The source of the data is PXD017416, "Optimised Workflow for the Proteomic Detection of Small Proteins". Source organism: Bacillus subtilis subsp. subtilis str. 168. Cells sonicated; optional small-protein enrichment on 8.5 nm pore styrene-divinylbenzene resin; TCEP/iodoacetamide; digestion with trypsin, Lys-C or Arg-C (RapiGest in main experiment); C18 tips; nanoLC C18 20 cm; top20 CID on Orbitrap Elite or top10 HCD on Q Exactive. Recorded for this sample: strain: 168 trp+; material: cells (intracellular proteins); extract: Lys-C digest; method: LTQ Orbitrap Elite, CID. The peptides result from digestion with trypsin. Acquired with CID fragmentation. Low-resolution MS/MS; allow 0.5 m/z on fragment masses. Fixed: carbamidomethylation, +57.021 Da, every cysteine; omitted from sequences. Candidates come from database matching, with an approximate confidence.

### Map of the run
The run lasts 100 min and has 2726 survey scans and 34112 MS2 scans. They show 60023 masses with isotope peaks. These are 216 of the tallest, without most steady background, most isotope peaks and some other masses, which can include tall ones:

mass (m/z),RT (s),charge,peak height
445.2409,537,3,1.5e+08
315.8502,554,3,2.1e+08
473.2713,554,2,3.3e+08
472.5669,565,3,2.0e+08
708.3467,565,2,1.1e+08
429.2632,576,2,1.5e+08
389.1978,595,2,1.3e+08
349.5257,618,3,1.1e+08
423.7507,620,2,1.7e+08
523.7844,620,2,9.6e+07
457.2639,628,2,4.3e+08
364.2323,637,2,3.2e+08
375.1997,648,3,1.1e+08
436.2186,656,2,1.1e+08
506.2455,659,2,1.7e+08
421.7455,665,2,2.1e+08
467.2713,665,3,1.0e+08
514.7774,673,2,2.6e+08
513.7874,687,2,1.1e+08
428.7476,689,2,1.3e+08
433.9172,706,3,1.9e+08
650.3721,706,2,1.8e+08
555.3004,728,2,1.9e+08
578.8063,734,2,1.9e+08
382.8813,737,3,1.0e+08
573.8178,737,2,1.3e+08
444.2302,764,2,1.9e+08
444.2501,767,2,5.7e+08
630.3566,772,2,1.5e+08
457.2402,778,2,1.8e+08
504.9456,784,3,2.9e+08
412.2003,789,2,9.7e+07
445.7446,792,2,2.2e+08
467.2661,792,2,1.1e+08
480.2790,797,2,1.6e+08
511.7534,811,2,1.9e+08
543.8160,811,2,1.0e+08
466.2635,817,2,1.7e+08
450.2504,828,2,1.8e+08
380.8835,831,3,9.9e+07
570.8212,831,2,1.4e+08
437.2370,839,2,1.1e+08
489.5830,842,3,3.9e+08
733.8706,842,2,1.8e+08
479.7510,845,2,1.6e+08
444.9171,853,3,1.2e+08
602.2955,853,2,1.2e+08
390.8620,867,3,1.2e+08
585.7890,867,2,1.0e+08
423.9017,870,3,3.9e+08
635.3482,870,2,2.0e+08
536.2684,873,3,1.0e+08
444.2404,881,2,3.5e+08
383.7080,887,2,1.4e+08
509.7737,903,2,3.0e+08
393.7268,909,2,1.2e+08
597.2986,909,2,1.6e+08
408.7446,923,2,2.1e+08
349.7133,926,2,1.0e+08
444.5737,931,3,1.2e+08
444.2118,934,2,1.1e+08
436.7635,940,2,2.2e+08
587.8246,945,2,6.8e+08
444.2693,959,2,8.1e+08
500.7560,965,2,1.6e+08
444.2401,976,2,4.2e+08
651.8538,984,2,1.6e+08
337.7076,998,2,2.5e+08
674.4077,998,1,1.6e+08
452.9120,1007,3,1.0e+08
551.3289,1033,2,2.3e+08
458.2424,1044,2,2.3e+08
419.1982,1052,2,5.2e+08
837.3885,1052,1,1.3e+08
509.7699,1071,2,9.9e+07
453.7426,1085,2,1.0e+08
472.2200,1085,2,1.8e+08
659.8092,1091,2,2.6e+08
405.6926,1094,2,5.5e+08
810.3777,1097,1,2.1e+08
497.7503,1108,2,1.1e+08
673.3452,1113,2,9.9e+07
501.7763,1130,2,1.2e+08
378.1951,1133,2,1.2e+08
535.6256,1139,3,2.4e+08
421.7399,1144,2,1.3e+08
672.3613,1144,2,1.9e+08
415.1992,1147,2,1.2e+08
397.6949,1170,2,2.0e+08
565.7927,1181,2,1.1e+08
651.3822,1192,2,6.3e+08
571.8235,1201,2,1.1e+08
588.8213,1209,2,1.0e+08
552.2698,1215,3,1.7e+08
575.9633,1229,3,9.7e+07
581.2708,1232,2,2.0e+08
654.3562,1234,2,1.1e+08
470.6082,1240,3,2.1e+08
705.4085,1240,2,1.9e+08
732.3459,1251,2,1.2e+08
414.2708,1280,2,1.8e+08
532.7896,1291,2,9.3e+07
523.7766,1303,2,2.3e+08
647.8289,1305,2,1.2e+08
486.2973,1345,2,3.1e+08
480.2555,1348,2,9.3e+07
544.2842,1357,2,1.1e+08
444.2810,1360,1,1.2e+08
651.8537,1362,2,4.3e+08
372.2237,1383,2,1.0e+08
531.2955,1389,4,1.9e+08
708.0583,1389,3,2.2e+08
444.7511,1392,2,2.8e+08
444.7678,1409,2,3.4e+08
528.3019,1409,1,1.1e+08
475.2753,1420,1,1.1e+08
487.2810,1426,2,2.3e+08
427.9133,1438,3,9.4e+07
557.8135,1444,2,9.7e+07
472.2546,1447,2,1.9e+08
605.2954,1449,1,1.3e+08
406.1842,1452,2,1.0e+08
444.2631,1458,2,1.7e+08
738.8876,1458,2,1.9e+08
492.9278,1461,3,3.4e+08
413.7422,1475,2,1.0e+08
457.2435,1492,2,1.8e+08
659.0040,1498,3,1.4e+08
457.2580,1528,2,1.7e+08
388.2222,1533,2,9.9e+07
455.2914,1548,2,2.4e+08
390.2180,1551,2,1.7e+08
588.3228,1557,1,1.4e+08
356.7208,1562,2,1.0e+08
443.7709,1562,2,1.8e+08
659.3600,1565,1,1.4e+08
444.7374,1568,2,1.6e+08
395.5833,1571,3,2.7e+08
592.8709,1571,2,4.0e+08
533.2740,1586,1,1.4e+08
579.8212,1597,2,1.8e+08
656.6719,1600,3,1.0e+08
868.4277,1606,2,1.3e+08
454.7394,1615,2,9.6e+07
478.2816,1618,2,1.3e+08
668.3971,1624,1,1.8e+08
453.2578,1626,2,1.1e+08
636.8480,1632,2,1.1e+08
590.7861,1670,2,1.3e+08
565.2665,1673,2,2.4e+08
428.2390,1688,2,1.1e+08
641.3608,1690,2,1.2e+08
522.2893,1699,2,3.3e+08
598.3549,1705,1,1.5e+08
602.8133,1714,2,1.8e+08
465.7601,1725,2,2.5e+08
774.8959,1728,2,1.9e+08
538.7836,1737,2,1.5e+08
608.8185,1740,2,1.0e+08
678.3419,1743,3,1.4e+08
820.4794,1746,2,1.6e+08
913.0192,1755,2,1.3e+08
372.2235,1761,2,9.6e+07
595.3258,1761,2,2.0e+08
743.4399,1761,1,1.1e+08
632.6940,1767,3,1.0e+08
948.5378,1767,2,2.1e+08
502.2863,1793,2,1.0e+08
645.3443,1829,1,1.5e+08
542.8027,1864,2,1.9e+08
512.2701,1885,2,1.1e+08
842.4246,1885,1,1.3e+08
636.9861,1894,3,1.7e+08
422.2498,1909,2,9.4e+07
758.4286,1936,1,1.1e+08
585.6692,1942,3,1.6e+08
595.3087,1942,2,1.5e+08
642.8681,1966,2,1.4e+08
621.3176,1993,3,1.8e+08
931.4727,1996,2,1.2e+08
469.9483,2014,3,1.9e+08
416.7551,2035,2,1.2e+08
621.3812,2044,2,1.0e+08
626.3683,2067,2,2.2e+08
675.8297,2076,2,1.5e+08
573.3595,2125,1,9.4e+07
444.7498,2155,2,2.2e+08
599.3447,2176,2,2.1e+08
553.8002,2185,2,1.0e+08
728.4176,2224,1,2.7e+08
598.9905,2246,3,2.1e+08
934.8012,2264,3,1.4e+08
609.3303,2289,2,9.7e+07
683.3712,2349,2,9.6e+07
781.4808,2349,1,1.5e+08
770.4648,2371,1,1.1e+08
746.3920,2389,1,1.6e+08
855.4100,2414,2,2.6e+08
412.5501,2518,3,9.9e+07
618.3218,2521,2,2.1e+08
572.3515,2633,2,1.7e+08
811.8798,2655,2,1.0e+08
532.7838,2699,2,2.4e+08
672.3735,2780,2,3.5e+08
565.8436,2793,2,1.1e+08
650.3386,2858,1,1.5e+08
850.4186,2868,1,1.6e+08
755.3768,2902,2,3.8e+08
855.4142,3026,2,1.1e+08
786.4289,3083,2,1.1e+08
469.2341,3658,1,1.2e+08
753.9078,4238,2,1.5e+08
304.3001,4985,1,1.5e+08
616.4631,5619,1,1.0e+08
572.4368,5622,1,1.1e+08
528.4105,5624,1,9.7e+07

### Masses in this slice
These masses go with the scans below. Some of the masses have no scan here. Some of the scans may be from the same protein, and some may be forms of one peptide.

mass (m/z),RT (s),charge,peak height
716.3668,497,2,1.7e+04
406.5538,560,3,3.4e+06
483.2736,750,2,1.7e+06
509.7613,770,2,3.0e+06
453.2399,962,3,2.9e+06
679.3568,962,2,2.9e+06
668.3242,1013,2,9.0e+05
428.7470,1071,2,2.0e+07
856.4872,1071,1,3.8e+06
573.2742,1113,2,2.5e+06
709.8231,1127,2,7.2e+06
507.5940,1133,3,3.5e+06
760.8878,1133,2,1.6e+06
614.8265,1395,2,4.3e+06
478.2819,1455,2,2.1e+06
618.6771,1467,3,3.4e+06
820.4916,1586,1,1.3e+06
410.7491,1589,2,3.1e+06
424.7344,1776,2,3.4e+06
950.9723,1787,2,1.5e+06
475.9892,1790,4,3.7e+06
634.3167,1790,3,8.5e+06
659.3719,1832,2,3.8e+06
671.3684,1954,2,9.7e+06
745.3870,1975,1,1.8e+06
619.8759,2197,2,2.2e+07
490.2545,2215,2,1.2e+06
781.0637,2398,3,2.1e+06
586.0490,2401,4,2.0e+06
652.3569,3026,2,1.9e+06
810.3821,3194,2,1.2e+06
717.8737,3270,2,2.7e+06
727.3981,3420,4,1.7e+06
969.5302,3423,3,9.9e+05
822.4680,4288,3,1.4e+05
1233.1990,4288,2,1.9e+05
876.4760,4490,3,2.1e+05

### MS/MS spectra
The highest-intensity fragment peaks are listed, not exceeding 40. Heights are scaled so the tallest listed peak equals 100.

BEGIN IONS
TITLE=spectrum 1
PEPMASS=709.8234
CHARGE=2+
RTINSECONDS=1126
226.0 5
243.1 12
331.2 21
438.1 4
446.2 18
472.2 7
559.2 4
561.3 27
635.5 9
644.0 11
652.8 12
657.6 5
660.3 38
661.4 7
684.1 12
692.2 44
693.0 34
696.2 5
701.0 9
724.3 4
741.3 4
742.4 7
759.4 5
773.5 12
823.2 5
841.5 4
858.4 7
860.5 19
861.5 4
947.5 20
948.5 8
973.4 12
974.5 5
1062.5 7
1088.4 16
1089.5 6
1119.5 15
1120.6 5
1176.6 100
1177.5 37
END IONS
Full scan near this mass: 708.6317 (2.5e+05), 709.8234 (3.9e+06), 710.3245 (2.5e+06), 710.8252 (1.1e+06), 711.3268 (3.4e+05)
Rank 1: NQGGDSSIVDDPSK
Posterior probability: 0.99
Source protein: Pyrimidine-nucleoside phosphorylase (pdp, P39142)
Peak annotations: 226.0 is b2-17; 243.1 is b2; 331.2 is y3; 446.2 is y4; 472.2 is b5; 559.2 is b6; 561.3 is y5; 644.0 is y13-18^2; 652.8 is y13^2; 660.3 is y6; 661.4 is y6+i; 701.0 is p-18^2; 741.3 is b8-18; 742.4 is b8-17; 759.4 is b8; 773.5 is y7; 841.5 is b9-17; 858.4 is b9; 860.5 is y8; 861.5 is y8+i; 947.5 is y9; 948.5 is y9+i; 973.4 is b10; 974.5 is b10+i; 1062.5 is y10; 1088.4 is b11; 1089.5 is b11+i; 1119.5 is y11; 1120.6 is y11+i; 1176.6 is y12; 1177.5 is y12+i

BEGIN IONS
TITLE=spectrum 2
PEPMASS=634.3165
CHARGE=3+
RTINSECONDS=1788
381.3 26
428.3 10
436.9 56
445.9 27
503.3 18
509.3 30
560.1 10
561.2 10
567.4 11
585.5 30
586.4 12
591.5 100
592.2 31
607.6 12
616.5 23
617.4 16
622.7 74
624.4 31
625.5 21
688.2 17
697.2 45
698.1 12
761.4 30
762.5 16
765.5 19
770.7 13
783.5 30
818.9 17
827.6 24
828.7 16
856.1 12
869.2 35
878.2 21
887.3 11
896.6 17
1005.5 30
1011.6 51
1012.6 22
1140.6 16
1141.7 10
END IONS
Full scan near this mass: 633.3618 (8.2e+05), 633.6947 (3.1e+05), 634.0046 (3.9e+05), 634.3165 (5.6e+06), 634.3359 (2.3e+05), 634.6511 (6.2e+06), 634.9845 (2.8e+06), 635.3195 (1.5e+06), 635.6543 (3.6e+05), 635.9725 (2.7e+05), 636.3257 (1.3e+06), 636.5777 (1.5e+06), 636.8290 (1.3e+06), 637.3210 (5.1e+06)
Rank 1: EVRLSPTIDEHDFNTK
Posterior probability: 0.99
Source protein: Translation initiation factor IF-3 (infC, P55872)
Peak annotations: 381.3 is y6^2; 445.9 is y7^2; 503.3 is y8^2; 509.3 is y4; 560.1 is y9^2; 567.4 is b5-18; 585.5 is b5; 586.4 is b5+i; 591.5 is y15^3; 624.4 is y5; 697.2 is b12^2; 761.4 is y6; 762.5 is y6+i; 765.5 is b7-18; 770.7 is b13^2; 783.5 is b7; 827.6 is b14^2; 869.2 is b15-18^2; 878.2 is b15^2; 896.6 is b8; 1005.5 is y8; 1011.6 is b9; 1012.6 is b9+i; 1140.6 is b10; 1141.7 is b10+i

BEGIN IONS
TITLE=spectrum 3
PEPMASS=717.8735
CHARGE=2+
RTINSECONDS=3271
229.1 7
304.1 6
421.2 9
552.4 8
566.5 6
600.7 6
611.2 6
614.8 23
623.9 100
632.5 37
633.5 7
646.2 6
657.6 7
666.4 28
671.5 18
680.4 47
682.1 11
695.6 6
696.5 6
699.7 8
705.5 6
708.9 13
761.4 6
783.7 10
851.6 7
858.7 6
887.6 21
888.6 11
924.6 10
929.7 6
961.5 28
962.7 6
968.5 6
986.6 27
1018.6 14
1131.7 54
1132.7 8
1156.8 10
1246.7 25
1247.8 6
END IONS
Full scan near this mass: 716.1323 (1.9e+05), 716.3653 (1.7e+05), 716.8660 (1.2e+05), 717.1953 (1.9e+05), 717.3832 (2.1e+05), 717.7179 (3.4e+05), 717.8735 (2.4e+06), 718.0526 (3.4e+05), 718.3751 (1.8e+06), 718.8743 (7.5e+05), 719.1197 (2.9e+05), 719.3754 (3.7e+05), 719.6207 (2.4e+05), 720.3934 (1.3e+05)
Rank 1: MFGIGARDLGIDLG
Posterior probability: 0.99
Source protein: Cell shape-determining protein MreB (mreB, Q01465)
Peak annotations: 304.1 is y3; 421.2 is a4; 566.5 is b11^2; 623.9 is b12^2; 680.4 is b13^2; 705.5 is a7; 708.9 is p-18^2; 858.7 is y8; 929.7 is y9; 961.5 is b9; 962.7 is b9+i; 968.5 is y10-18; 986.6 is y10; 1018.6 is b10; 1131.7 is b11; 1132.7 is b11+i; 1156.8 is y12; 1246.7 is b12; 1247.8 is b12+i

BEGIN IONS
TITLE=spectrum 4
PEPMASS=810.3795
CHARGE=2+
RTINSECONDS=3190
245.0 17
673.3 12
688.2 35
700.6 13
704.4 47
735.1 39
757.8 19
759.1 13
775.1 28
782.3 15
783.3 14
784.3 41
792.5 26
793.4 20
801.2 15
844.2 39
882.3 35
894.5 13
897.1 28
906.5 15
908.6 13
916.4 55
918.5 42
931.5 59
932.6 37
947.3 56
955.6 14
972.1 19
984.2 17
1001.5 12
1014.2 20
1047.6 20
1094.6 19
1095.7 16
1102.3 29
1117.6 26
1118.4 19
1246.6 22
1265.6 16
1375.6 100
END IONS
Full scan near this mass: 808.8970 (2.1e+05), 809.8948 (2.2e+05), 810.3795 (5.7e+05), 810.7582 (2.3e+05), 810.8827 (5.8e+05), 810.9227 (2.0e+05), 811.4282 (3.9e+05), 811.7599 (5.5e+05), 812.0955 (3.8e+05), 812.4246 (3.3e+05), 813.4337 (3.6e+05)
Rank 1: IQIFAMDQGIEEPE
Posterior probability: 0.90
Source protein: Swarming motility protein SwrD (swrD, C0H412)
Peak annotations: 245.0 is y2; 673.3 is y6; 704.4 is b6; 784.3 is y7-17; 916.4 is y8; 947.3 is b8; 1047.6 is y9; 1117.6 is b10; 1118.4 is y10; 1246.6 is b11; 1265.6 is y11; 1375.6 is b12

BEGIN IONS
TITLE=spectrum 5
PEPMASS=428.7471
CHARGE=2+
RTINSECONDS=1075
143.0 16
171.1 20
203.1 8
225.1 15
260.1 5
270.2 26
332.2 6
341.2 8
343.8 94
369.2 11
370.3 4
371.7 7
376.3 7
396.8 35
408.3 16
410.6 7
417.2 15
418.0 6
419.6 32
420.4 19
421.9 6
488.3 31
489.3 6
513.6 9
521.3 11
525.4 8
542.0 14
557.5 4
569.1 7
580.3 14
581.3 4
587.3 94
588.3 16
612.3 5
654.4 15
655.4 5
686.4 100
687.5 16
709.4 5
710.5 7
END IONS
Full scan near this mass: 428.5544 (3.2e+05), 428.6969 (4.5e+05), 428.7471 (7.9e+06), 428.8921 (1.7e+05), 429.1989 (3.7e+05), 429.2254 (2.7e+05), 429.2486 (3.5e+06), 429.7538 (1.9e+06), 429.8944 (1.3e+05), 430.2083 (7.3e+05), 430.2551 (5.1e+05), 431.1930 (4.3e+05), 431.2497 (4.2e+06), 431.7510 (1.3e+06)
Rank 1: GIVVREPS
Posterior probability: 0.99
Source protein: Cell shape-determining protein MreB (mreB, Q01465)
Peak annotations: 143.0 is a2; 171.1 is b2; 203.1 is y2; 270.2 is b3; 332.2 is y3; 343.8 is y6^2; 369.2 is b4; 419.6 is p-18^2; 488.3 is y4; 489.3 is y4+i; 525.4 is b5; 587.3 is y5; 588.3 is y5+i; 654.4 is b6; 655.4 is b6+i; 686.4 is y6; 687.5 is y6+i

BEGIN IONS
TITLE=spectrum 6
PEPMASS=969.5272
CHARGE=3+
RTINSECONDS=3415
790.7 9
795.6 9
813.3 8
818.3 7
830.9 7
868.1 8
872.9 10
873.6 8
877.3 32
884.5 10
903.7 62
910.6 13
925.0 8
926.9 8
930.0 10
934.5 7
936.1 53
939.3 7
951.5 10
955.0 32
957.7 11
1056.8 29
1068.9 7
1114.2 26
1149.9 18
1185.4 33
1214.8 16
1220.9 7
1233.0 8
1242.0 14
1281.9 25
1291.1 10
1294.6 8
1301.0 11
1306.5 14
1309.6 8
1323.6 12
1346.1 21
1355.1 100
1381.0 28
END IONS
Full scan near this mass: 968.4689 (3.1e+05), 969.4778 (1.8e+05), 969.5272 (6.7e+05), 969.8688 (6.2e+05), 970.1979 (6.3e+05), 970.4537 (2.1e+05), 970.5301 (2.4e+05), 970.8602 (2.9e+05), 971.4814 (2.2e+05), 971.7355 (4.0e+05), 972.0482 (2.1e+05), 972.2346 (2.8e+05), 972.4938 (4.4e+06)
Rank 1: TPPELAADIMDRGIVLTGGGALLRNLDK
Posterior probability: 0.99
Source protein: Cell shape-determining protein MreB (mreB, Q01465)
Peak annotations: 795.6 is b8; 877.3 is y17^2; 903.7 is y26^3; 936.1 is y27^3; 955.0 is b19^2; 1056.8 is y10 or y20^2; 1114.2 is y21^2; 1149.9 is y22^2; 1185.4 is y23^2; 1214.8 is y12; 1233.0 is y24-18^2; 1242.0 is y24^2; 1306.5 is y25^2; 1323.6 is b26^2; 1346.1 is y26-18^2; 1355.1 is y26^2; 1381.0 is b27^2

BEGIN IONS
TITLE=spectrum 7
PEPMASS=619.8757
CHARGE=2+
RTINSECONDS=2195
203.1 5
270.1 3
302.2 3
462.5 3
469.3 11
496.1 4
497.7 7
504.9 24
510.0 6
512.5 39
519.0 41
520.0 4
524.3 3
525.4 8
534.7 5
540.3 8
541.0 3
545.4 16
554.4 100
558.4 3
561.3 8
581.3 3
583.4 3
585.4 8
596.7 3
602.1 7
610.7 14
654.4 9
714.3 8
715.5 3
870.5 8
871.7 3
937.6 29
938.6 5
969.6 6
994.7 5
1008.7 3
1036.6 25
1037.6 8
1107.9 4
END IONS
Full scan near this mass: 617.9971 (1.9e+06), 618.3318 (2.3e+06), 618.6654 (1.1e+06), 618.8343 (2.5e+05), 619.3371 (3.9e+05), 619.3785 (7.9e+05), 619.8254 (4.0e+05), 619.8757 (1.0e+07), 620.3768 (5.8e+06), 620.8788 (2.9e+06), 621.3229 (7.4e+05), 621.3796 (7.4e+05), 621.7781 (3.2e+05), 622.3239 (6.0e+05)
Against scan 5, the neutral mass is about 382.26 Da heavier. The peaks in common include scan 5's b3, b5 and b6. Moved by the same mass: that scan's y2 to 585.4 (y6 here), y3 to 714.3 (y7 here), y4 to 870.5 (y8 here), y5 to 969.6 (y9 here).
Rank 1: GIVVREPSVVAL
Posterior probability: 0.99
Source protein: Cell shape-determining protein MreB (mreB, Q01465)
Peak annotations: 203.1 is y2; 270.1 is b3; 302.2 is y3; 469.3 is b9^2; 519.0 is b10^2; 525.4 is b5; 545.4 is b11-18^2; 554.4 is b11^2; 585.4 is y6; 610.7 is p-18^2; 654.4 is b6; 714.3 is y7; 715.5 is y7+i; 870.5 is y8; 871.7 is y8+i; 937.6 is b9; 938.6 is b9+i; 969.6 is y9; 1008.7 is a10; 1036.6 is b10; 1037.6 is b10+i

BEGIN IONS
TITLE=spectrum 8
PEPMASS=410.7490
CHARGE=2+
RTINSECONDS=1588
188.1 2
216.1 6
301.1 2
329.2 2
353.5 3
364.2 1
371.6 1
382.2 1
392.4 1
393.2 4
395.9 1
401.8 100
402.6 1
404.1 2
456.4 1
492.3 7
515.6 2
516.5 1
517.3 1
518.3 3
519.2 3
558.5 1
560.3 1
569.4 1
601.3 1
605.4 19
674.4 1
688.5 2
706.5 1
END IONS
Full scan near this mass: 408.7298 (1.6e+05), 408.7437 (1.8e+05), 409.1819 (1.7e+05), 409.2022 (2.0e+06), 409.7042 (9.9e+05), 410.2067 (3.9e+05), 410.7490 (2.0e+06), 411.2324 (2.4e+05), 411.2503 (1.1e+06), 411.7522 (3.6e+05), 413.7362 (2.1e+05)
Rank 1: NTLVFVK
Posterior probability: 0.99
Source protein: Cell shape-determining protein MreB (mreB, Q01465)
Peak annotations: 188.1 is a2; 216.1 is b2; 393.2 is y3; 401.8 is p-18^2; 492.3 is y4; 605.4 is y5

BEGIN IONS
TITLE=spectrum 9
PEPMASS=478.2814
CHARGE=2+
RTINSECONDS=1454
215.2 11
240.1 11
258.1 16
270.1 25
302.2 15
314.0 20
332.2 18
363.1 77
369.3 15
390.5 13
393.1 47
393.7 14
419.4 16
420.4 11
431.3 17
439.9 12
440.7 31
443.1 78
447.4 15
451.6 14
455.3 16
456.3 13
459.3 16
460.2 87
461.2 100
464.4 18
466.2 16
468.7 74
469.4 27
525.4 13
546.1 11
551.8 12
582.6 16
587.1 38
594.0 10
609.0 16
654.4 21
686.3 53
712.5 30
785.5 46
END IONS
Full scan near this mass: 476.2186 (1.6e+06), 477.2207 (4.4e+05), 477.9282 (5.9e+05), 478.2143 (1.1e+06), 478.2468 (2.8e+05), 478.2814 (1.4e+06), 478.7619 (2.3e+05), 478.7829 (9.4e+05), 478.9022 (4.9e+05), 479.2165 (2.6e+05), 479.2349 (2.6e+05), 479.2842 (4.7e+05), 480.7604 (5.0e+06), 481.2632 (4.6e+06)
Compared with scan 5, this peptide measures about 99.07 Da heavier. Recurring here: that scan's b3, b4, b5 and b6. Shifted by that mass: scan 5's y2 to 302.2 (y3 here), y3 to 431.3 (y4 here), y4 to 587.1 (y5 here), y5 to 686.3 (y6 here), y6 to 785.5 (y7 here).
Rank 1: GIVVREPSV
Posterior probability: 0.99
Source protein: Cell shape-determining protein MreB (mreB, Q01465)
Peak annotations: 270.1 is b3; 302.2 is y3; 369.3 is b4; 393.1 is y7^2; 431.3 is y4; 525.4 is b5; 587.1 is y5; 654.4 is b6; 686.3 is y6; 785.5 is y7

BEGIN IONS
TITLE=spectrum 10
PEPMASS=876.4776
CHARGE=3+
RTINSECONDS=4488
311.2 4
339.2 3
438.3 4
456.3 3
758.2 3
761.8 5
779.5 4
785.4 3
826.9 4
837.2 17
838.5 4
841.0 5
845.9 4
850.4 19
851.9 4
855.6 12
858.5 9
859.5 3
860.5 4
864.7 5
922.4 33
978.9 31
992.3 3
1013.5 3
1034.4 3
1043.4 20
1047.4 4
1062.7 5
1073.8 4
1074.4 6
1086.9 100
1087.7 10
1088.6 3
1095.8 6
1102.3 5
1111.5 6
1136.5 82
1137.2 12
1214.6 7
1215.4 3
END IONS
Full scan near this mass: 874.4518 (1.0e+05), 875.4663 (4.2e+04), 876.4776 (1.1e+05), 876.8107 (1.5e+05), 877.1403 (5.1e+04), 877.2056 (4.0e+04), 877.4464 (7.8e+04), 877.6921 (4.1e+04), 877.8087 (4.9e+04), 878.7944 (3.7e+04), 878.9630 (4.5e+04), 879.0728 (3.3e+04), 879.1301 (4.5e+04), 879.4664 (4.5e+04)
Rank 1: EAGVVSEIVADEIGVAAMLLGAGRATK
Posterior probability: 0.90
Source protein: Pyrimidine-nucleoside phosphorylase (pdp, P39142)
Peak annotations: 339.2 is b4-18; 438.3 is b5-18; 456.3 is b5; 779.5 is y16^2; 785.4 is b8; 837.2 is y17^2; 922.4 is y19^2; 978.9 is y20^2; 1043.4 is y21^2; 1086.9 is y22^2; 1136.5 is y23^2

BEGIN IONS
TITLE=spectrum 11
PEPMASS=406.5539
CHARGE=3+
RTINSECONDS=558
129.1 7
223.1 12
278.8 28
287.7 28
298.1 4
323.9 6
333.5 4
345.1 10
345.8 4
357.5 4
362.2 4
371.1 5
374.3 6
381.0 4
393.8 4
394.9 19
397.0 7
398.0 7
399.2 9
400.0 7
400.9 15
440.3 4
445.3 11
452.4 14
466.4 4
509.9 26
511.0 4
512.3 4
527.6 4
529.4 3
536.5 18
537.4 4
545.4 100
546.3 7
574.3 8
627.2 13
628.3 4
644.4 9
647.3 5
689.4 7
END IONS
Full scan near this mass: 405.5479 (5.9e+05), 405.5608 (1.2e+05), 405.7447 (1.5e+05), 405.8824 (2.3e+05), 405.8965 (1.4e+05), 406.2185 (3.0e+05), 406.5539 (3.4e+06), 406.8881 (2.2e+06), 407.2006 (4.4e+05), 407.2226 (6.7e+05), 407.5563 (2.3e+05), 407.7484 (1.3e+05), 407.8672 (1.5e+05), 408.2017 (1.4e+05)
Rank 1: KADTLDEARAK
Posterior probability: 0.99
Source protein: Pyrimidine-nucleoside phosphorylase (pdp, P39142)
Peak annotations: 129.1 is y1-18; 223.1 is y4^2; 278.8 is y5-18^2; 287.7 is y5^2; 298.1 is b3-17; 345.1 is y6^2; 374.3 is y3; 399.2 is b4-17; 400.9 is p-18^3; 445.3 is y4; 452.4 is y8^2; 509.9 is y9^2; 512.3 is b5-17; 529.4 is b5; 536.5 is b10^2 or y10-18^2; 545.4 is y10^2; 574.3 is y5; 644.4 is b6; 689.4 is y6

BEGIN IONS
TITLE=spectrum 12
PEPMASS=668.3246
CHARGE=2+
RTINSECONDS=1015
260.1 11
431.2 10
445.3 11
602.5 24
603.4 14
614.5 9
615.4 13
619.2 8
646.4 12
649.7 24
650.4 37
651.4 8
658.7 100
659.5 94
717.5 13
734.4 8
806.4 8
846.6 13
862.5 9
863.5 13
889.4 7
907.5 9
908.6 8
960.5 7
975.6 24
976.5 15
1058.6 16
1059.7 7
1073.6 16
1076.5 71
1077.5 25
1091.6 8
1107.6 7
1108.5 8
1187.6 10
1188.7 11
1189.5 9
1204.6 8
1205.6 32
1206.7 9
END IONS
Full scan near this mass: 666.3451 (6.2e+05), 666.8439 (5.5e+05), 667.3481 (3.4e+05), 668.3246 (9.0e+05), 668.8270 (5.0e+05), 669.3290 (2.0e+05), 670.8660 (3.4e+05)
Rank 1: MKTEEDAAELAK
Posterior probability: 0.99
Source protein: Pyrimidine-nucleoside phosphorylase (pdp, P39142)
Peak annotations: 260.1 is b2; 602.5 is y6; 619.2 is b5; 717.5 is y7; 734.4 is b6; 846.6 is y8; 975.6 is y9; 976.5 is y9+i; 1058.6 is y10-18; 1076.5 is y10; 1077.5 is y10+i; 1187.6 is y11-17; 1204.6 is y11

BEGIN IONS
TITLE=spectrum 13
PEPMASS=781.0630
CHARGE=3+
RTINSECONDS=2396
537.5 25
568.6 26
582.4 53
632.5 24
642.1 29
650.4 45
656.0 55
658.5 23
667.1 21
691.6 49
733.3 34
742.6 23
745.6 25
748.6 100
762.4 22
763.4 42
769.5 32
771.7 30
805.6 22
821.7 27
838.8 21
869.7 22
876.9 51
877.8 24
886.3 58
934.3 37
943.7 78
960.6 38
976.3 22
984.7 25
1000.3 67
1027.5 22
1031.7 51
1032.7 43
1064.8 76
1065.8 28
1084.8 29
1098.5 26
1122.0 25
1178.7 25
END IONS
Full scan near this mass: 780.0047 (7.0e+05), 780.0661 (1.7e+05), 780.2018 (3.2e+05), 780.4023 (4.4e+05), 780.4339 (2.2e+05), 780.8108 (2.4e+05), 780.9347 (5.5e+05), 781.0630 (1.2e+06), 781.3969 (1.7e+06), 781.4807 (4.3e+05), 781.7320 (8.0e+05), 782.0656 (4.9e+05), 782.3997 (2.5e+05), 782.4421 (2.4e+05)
Rank 1: VNELDERIGHFANIEETLNK
Posterior probability: 0.99
Source protein: Septum site-determining protein DivIVA (divIVA, P71021)
Peak annotations: 582.4 is b10^2; 656.0 is b11^2; 658.5 is y11^2; 691.6 is b12^2; 733.3 is y6; 748.6 is b13^2; 821.7 is y14^2; 869.7 is b15^2; 886.3 is y15^2; 934.3 is b16^2; 943.7 is y16^2; 960.6 is y8; 984.7 is b17^2; 1000.3 is y17^2; 1031.7 is y9; 1064.8 is y18^2; 1098.5 is b19^2; 1122.0 is y19^2; 1178.7 is y10

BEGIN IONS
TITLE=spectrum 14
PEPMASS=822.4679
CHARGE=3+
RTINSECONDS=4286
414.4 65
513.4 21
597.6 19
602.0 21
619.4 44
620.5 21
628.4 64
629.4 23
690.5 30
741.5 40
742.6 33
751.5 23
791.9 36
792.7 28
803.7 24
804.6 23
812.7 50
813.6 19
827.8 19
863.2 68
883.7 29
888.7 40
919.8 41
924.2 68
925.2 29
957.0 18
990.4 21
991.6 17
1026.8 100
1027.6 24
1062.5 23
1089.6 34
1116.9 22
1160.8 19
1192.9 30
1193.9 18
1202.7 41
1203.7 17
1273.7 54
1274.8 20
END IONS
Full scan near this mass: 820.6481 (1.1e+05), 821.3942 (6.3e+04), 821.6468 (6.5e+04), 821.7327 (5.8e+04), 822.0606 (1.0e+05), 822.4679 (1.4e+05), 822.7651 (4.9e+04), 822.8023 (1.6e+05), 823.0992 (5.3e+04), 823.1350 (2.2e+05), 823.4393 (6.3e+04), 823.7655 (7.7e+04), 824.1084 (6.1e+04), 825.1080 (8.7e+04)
Rank 1: STGGVGDTTTLVLAPLVAALDVPVAK
Posterior probability: 0.90
Source protein: Pyrimidine-nucleoside phosphorylase (pdp, P39142)
Peak annotations: 414.4 is y4; 513.4 is y5; 602.0 is b13^2; 628.4 is y6; 629.4 is y6+i; 741.5 is y7; 791.9 is b17^2; 812.7 is y8; 813.6 is y8+i; 827.8 is b18^2; 863.2 is b19^2; 883.7 is y9; 919.8 is b20^2; 1026.8 is b22^2; 1089.6 is b12; 1192.9 is y12; 1193.9 is y12+i; 1202.7 is b13; 1203.7 is b13+i; 1273.7 is b14; 1274.8 is b14+i

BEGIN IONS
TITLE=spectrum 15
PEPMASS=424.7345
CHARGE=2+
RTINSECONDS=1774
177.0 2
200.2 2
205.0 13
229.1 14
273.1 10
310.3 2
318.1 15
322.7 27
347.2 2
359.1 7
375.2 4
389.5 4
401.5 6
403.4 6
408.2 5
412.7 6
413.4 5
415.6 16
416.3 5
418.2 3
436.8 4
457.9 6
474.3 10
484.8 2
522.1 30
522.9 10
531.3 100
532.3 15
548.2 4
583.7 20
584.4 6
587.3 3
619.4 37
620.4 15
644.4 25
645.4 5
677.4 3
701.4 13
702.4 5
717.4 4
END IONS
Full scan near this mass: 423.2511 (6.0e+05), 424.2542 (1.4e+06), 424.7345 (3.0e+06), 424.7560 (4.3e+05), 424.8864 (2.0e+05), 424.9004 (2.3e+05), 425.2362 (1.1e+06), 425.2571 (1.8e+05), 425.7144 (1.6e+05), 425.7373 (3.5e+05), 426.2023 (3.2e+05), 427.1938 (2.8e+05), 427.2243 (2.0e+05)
Rank 1: FGIGARDL
Posterior probability: 0.99
Source protein: Cell shape-determining protein MreB (mreB, Q01465)
Peak annotations: 177.0 is a2; 205.0 is b2; 229.1 is y2-18; 318.1 is b3; 322.7 is y6^2; 347.2 is a4; 375.2 is b4; 415.6 is p-18^2; 418.2 is a5; 474.3 is y4; 531.3 is y5; 532.3 is y5+i; 584.4 is b6-18; 644.4 is y6; 645.4 is y6+i; 701.4 is y7; 702.4 is y7+i; 717.4 is b7

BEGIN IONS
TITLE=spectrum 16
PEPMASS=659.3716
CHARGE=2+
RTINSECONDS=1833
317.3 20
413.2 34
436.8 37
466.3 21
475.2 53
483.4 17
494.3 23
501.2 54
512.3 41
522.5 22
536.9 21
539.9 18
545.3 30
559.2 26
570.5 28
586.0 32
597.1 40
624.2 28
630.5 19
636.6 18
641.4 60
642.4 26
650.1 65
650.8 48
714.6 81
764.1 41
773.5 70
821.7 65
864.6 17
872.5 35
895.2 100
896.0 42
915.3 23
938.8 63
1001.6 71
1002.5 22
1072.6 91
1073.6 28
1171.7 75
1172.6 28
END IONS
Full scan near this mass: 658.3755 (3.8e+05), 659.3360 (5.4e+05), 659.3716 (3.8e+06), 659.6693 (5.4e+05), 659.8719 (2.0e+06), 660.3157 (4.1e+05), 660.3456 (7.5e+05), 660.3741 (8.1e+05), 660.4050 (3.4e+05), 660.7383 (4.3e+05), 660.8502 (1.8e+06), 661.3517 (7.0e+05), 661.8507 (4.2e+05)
Rank 1: RDTVSTIVEAVK
Posterior probability: 0.99
Source protein: Cell shape-determining protein MreB (mreB, Q01465)
Peak annotations: 317.3 is y3; 436.8 is b8^2; 536.9 is b10^2; 545.3 is y5; 559.2 is b5; 650.1 is p-18^2; 773.5 is b7; 872.5 is b8; 1001.6 is b9; 1002.5 is b9+i; 1072.6 is b10; 1073.6 is b10+i; 1171.7 is b11; 1172.6 is b11+i

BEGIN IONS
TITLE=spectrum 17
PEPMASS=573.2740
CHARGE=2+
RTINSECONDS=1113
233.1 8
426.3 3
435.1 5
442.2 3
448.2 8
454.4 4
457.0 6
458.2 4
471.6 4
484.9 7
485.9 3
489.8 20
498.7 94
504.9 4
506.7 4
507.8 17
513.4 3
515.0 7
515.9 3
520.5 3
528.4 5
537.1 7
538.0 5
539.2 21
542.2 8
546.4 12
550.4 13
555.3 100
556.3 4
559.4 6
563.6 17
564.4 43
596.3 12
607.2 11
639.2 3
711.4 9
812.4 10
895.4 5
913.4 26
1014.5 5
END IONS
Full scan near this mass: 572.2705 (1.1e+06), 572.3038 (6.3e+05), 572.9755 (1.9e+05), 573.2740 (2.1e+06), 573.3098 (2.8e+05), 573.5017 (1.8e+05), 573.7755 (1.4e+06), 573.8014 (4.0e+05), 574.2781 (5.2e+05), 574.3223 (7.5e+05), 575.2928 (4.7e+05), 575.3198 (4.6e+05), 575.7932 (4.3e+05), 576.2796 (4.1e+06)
Rank 1: HSTGGVGDTTTL
Posterior probability: 0.99
Source protein: Pyrimidine-nucleoside phosphorylase (pdp, P39142)
Peak annotations: 233.1 is y2; 448.2 is b10-18^2; 498.7 is b11-18^2; 507.8 is b11^2; 539.2 is b6; 550.4 is y5; 564.4 is p-18^2; 596.3 is b7; 607.2 is y6; 711.4 is b8; 812.4 is b9; 895.4 is b10-18; 913.4 is b10; 1014.5 is b11

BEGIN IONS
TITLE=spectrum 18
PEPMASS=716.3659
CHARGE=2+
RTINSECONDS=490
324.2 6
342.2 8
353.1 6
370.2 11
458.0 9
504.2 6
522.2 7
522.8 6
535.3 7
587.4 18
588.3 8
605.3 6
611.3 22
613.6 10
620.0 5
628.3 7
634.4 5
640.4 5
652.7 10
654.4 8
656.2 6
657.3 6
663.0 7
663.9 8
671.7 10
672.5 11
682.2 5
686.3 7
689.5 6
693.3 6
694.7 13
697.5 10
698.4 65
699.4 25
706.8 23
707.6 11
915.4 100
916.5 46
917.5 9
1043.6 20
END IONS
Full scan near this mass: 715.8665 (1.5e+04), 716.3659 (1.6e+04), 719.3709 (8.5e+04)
Rank 1: GGSSVKPAAATGGNEK at M+1
Posterior probability: 0.80
Other candidates: something else - 0.20
Source protein: Putative uncharacterized protein YdcP (ydcP, P96633), if the peptide is right
Peak annotations: 370.2 is b5-18; 504.2 is y5; 522.2 is y11^2; 587.4 is y6-18; 605.3 is y6; 613.6 is b7; 706.8 is p-18^2; 915.4 is y10; 916.5 is y10+i; 1043.6 is y11

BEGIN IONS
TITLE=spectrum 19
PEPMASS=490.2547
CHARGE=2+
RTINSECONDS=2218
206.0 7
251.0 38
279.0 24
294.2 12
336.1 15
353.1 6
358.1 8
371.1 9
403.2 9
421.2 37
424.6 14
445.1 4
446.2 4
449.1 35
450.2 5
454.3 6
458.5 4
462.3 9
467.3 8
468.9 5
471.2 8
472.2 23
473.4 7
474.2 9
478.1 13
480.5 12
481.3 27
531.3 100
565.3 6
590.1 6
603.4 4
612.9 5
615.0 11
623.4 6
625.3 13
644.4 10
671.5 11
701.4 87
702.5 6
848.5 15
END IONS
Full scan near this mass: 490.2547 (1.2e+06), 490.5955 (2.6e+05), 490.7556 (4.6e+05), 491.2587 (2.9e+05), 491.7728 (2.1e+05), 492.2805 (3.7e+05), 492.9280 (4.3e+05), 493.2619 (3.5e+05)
Against scan 15, this peptide measures about 131.04 Da heavier. The peaks in common include that scan's y4, y5, y6 and y7. Moved by the same mass: scan 15's b2 to 336.1 (b3 here), b3 to 449.1 (b4 here).
Rank 1: MFGIGARDL
Posterior probability: 0.99
Source protein: Cell shape-determining protein MreB (mreB, Q01465)
Peak annotations: 251.0 is a2; 279.0 is b2; 336.1 is b3; 403.2 is y3; 421.2 is a4; 424.6 is y8^2 or b8^2; 449.1 is b4; 450.2 is b4+i; 474.2 is y4; 481.3 is p-18^2; 531.3 is y5; 644.4 is y6; 701.4 is y7; 702.5 is y7+i; 848.5 is y8

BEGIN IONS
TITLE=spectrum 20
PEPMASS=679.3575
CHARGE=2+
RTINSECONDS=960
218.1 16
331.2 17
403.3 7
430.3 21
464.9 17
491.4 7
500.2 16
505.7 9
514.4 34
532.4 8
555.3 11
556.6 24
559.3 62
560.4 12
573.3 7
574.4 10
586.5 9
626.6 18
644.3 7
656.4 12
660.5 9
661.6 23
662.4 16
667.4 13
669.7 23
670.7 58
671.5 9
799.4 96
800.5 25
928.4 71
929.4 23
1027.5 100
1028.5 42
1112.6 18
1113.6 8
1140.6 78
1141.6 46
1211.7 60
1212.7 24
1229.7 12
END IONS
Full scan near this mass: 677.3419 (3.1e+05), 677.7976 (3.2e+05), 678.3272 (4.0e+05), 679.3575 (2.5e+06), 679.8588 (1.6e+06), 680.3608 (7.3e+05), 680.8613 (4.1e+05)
Rank 1: ANRENVDEVIAK
Posterior probability: 0.99
Source protein: Pyrimidine-nucleoside phosphorylase (pdp, P39142)
Peak annotations: 218.1 is y2; 331.2 is y3; 430.3 is y4; 464.9 is b8^2; 514.4 is b9^2; 559.3 is y5; 560.4 is y5+i; 644.3 is y11^2; 656.4 is y6-18 or a6; 667.4 is b6-17; 670.7 is p-18^2; 799.4 is b7; 800.5 is b7+i; 928.4 is b8; 929.4 is b8+i; 1027.5 is b9; 1028.5 is b9+i; 1112.6 is a10; 1140.6 is b10; 1141.6 is b10+i; 1211.7 is b11; 1212.7 is b11+i

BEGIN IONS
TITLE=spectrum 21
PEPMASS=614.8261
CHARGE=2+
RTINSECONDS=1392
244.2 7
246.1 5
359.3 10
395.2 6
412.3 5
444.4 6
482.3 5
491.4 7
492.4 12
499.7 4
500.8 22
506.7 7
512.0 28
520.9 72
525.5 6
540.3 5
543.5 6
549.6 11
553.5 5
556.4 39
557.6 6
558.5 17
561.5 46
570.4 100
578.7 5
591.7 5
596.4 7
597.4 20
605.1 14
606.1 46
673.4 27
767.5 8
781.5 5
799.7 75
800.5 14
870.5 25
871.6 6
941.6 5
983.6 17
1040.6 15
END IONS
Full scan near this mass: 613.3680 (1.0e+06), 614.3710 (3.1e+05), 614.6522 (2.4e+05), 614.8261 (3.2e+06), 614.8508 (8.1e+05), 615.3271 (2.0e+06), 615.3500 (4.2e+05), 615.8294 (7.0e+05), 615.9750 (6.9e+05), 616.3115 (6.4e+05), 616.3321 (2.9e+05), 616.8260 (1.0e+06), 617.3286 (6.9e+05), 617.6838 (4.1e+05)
Rank 1: NMIGRTPGNVVA
Posterior probability: 0.99
Source protein: Cell shape-determining protein MreB (mreB, Q01465)
Peak annotations: 246.1 is b2; 359.3 is b3; 492.4 is y10^2; 512.0 is b10-18^2; 520.9 is b10^2; 556.4 is y6; 561.5 is b11-18^2; 570.4 is b11^2; 606.1 is p-18^2; 673.4 is b6; 870.5 is y9; 871.6 is y9+i; 941.6 is b9; 983.6 is y10; 1040.6 is b10

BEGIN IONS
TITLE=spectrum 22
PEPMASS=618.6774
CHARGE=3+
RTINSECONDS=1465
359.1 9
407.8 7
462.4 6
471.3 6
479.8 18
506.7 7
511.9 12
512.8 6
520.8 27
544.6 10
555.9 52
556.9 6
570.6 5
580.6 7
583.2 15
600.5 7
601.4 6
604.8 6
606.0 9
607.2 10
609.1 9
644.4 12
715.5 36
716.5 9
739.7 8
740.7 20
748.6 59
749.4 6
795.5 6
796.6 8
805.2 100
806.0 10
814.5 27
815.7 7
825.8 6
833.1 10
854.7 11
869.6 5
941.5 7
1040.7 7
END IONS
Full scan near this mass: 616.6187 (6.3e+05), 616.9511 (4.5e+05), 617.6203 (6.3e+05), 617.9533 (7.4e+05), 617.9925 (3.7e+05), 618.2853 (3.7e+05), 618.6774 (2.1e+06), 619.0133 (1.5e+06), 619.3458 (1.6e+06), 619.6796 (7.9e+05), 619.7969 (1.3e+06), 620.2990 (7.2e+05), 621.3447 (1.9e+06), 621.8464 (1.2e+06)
Relative to scan 21, the neutral mass is about 625.37 Da heavier. Recurring here: scan 21's b3, b9, b10, b10^2 and b11^2. Moved by the same mass, divided by the ion's charge: that scan's y10^2 to 805.2 (y15^2 here).
Rank 1: NMIGRTPGNVVALRPMK
Posterior probability: 0.99
Source protein: Cell shape-determining protein MreB (mreB, Q01465)
Peak annotations: 359.1 is b3; 407.8 is y7^2; 462.4 is b9-18^2; 471.3 is b9^2; 511.9 is b10-18^2; 520.8 is b10^2; 570.6 is b11^2; 606.0 is b12^2; 644.4 is y5; 715.5 is y6; 716.5 is y6+i; 740.7 is b14^2; 748.6 is y14^2; 805.2 is y15^2; 814.5 is y7; 815.7 is y7+i; 854.7 is b16^2; 941.5 is b9; 1040.7 is b10

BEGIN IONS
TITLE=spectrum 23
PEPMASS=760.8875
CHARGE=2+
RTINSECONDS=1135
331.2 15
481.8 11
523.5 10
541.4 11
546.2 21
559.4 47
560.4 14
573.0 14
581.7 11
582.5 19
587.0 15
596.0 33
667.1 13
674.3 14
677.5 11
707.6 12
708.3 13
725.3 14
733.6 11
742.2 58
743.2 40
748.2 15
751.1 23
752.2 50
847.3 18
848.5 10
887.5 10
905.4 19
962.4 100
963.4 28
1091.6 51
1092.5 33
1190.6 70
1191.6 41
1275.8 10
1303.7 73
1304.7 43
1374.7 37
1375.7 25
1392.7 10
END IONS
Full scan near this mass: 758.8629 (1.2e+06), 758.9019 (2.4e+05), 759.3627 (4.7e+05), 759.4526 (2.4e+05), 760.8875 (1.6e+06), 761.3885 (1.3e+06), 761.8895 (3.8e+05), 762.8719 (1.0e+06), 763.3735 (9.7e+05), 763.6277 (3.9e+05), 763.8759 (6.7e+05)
Compared with scan 20, this peptide measures about 163.06 Da heavier. Shared peaks include that scan's y5. Shifted by that mass, divided by the ion's charge: that scan's b7 to 962.4 (b8 here), b8 to 1091.6 (b9 here), b9 to 1190.6 (b10 here), b9^2 to 596.0 (b10^2 here), b10 to 1303.7 (b11 here).
Rank 1: YANRENVDEVIAK
Posterior probability: 0.99
Source protein: Pyrimidine-nucleoside phosphorylase (pdp, P39142)
Peak annotations: 331.2 is b3-18 or y3; 481.8 is b8^2; 541.4 is y5-18; 559.4 is y5; 560.4 is y5+i; 587.0 is y10^2; 596.0 is b10^2; 674.3 is y6; 752.2 is p-18^2; 847.3 is b7; 848.5 is b7+i; 887.5 is y8; 962.4 is b8; 963.4 is b8+i; 1091.6 is b9; 1092.5 is b9+i; 1190.6 is b10; 1191.6 is b10+i; 1303.7 is b11; 1304.7 is b11+i; 1374.7 is b12; 1375.7 is b12+i

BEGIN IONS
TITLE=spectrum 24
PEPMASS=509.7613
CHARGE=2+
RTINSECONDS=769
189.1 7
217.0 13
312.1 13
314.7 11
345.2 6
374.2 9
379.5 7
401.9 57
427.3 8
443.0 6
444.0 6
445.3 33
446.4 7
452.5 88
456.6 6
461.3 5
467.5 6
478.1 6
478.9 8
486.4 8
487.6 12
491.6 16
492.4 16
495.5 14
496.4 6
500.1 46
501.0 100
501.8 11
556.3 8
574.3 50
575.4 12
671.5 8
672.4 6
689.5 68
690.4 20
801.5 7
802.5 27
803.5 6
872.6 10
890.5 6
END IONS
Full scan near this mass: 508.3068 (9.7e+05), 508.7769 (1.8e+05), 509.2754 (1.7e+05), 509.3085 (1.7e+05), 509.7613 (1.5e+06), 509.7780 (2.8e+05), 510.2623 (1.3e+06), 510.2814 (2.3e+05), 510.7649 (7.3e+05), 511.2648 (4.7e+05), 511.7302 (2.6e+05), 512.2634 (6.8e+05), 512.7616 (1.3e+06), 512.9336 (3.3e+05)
Compared with scan 11, this peptide measures about 199.13 Da lighter. The peaks in common include that scan's y3, y5, y6, y6^2 and y8^2.
Rank 1: DTLDEARAK
Posterior probability: 0.99
Source protein: Pyrimidine-nucleoside phosphorylase (pdp, P39142)
Peak annotations: 189.1 is a2; 217.0 is b2; 312.1 is b3-18; 345.2 is y6^2; 374.2 is y3; 401.9 is y7^2; 445.3 is y4 or b4; 452.5 is y8^2; 501.0 is p-18^2; 556.3 is b5-18; 574.3 is y5; 575.4 is y5+i; 689.5 is y6; 690.4 is y6+i; 801.5 is b7; 802.5 is y7; 803.5 is y7+i; 872.6 is b8

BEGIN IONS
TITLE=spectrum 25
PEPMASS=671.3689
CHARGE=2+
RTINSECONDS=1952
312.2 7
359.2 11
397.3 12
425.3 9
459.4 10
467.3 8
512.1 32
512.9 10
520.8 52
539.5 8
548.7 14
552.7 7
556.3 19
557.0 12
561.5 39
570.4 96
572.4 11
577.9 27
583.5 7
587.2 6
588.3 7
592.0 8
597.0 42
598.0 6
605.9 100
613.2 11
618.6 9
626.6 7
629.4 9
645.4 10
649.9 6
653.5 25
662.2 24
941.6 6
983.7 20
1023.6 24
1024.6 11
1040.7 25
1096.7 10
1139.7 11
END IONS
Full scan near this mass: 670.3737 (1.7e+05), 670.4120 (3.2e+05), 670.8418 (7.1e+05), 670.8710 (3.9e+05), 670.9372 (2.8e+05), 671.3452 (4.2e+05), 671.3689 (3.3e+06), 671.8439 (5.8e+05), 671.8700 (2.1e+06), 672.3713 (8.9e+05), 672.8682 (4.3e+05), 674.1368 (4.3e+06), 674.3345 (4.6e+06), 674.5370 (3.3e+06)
Against scan 21, the neutral mass is about 113.09 Da heavier. Shared peaks include scan 21's b3, b9, b10, b10^2 and b11^2. Shifted by that mass, divided by the ion's charge: scan 21's y9 to 983.7 (y10 here), y10 to 1096.7 (y11 here), y10^2 to 548.7 (y11^2 here).
Rank 1: NMIGRTPGNVVAL
Posterior probability: 0.99
Source protein: Cell shape-determining protein MreB (mreB, Q01465)
Peak annotations: 359.2 is b3; 520.8 is b10^2; 548.7 is y11^2; 570.4 is b11^2; 572.4 is b5 or y6; 605.9 is b12^2; 645.4 is a6; 662.2 is p-18^2; 941.6 is b9; 983.7 is y10; 1023.6 is b10-17; 1024.6 is b10-17+i; 1040.7 is b10; 1096.7 is y11; 1139.7 is b11

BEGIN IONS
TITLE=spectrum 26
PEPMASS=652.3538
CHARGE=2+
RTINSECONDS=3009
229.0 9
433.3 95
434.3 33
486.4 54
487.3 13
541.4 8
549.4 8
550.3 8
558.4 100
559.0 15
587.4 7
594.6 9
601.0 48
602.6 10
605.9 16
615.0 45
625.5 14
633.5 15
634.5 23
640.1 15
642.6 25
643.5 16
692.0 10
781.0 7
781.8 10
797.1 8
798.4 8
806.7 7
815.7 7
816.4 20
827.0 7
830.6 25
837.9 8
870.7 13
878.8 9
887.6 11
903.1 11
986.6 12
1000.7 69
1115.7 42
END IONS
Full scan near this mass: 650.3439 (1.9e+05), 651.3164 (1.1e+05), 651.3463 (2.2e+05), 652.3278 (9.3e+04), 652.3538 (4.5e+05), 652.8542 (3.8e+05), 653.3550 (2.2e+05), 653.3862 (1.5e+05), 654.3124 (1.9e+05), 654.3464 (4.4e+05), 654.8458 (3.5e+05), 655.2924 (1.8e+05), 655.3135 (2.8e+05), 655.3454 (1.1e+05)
Relative to scan 3, the neutral mass is about 131.04 Da lighter. Recurring here: that scan's y10. Shifted by that mass, divided by the ion's charge: that scan's b9 to 830.6 (b8 here), b10 to 887.6 (b9 here), b11 to 1000.7 (b10 here), b12 to 1115.7 (b11 here), b12^2 to 558.4 (b11^2 here).
Rank 1: FGIGARDLGIDLG
Posterior probability: 0.99
Source protein: Cell shape-determining protein MreB (mreB, Q01465)
Peak annotations: 541.4 is y11-18^2; 549.4 is b11-18^2; 558.4 is b11^2; 587.4 is y6; 615.0 is b12^2; 830.6 is b8; 887.6 is b9; 986.6 is y10; 1000.7 is b10; 1115.7 is b11

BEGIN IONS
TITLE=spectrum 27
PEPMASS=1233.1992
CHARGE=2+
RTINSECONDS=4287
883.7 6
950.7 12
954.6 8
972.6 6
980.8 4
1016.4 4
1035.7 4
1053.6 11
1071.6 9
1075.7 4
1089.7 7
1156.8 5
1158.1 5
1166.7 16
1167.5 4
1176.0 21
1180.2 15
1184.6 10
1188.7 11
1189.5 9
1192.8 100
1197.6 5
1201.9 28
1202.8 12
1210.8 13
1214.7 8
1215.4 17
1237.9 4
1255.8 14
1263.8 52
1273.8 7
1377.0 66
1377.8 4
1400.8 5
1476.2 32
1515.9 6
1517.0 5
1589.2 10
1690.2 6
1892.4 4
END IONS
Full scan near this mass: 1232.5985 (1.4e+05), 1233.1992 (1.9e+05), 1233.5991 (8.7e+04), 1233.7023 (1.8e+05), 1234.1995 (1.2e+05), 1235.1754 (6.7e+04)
The same neutral mass as scan 14, at another charge and at about the same time. The peaks in common include that scan's b12, b13, b14, y9 and y12.
Rank 1: STGGVGDTTTLVLAPLVAALDVPVAK
Posterior probability: 0.90
Source protein: Pyrimidine-nucleoside phosphorylase (pdp, P39142)
Peak annotations: 883.7 is y9; 972.6 is b11-18; 1071.6 is b12-18; 1089.7 is b12; 1192.8 is y12; 1202.8 is b13; 1255.8 is b14-18; 1263.8 is y13; 1273.8 is b14; 1377.0 is y14; 1377.8 is y14+i; 1476.2 is y15; 1589.2 is y16; 1690.2 is y17

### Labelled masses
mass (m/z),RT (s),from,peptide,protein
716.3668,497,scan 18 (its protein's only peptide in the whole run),GGSSVKPAAATGGNEK at M+1 (uncertain),"ydcP, if the peptide is right (rests on one peptide)"
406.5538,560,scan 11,KADTLDEARAK,pdp
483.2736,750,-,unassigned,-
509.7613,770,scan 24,DTLDEARAK,pdp
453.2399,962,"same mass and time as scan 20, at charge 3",ANRENVDEVIAK,pdp
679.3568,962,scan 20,ANRENVDEVIAK,pdp
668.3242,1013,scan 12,MKTEEDAAELAK,pdp
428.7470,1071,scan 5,GIVVREPS,mreB
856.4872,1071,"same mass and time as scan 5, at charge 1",GIVVREPS,mreB
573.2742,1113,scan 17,HSTGGVGDTTTL,pdp
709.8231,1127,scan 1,NQGGDSSIVDDPSK,pdp
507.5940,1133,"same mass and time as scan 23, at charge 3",YANRENVDEVIAK,pdp
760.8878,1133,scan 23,YANRENVDEVIAK,pdp
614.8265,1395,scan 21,NMIGRTPGNVVA,mreB
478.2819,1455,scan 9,GIVVREPSV,mreB
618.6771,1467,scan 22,NMIGRTPGNVVALRPMK,mreB
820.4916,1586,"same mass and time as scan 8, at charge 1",NTLVFVK,mreB
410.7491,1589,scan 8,NTLVFVK,mreB
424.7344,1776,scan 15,FGIGARDL,mreB
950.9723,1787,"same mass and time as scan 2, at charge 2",EVRLSPTIDEHDFNTK,infC
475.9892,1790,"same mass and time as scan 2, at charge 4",EVRLSPTIDEHDFNTK,infC
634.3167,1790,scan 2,EVRLSPTIDEHDFNTK,infC
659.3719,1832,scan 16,RDTVSTIVEAVK,mreB
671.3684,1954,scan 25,NMIGRTPGNVVAL,mreB
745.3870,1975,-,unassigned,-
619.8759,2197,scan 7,GIVVREPSVVAL,mreB
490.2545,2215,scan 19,MFGIGARDL,mreB
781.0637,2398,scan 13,VNELDERIGHFANIEETLNK,divIVA
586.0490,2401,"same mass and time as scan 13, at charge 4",VNELDERIGHFANIEETLNK,divIVA
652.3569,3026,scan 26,FGIGARDLGIDLG,mreB
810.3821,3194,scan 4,IQIFAMDQGIEEPE,swrD
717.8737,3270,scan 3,MFGIGARDLGIDLG,mreB
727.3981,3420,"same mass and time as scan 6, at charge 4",TPPELAADIMDRGIVLTGGGALLRNLDK,mreB
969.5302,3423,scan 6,TPPELAADIMDRGIVLTGGGALLRNLDK,mreB
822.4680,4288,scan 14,STGGVGDTTTLVLAPLVAALDVPVAK,pdp
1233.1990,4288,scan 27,STGGVGDTTTLVLAPLVAALDVPVAK,pdp
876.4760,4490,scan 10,EAGVVSEIVADEIGVAAMLLGAGRATK,pdp

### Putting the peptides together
- Scans 1, 10, 11, 12, 14, 17, 20, 23, 24 and 27: 9 peptides of Pyrimidine-nucleoside phosphorylase (pdp, P39142). These scans cover residues 82-108, 208-219, 285-295, 315-328, 342-368 and 398-410 of its 433 residues.
- Scans 3, 5, 6, 7, 8, 9, 15, 16, 19, 21, 22, 25 and 26: 13 peptides of Cell shape-determining protein MreB (mreB, Q01465). These scans cover residues 1-14, 17-23, 26-37, 53-69, 254-265 and 271-298 of its 337 residues.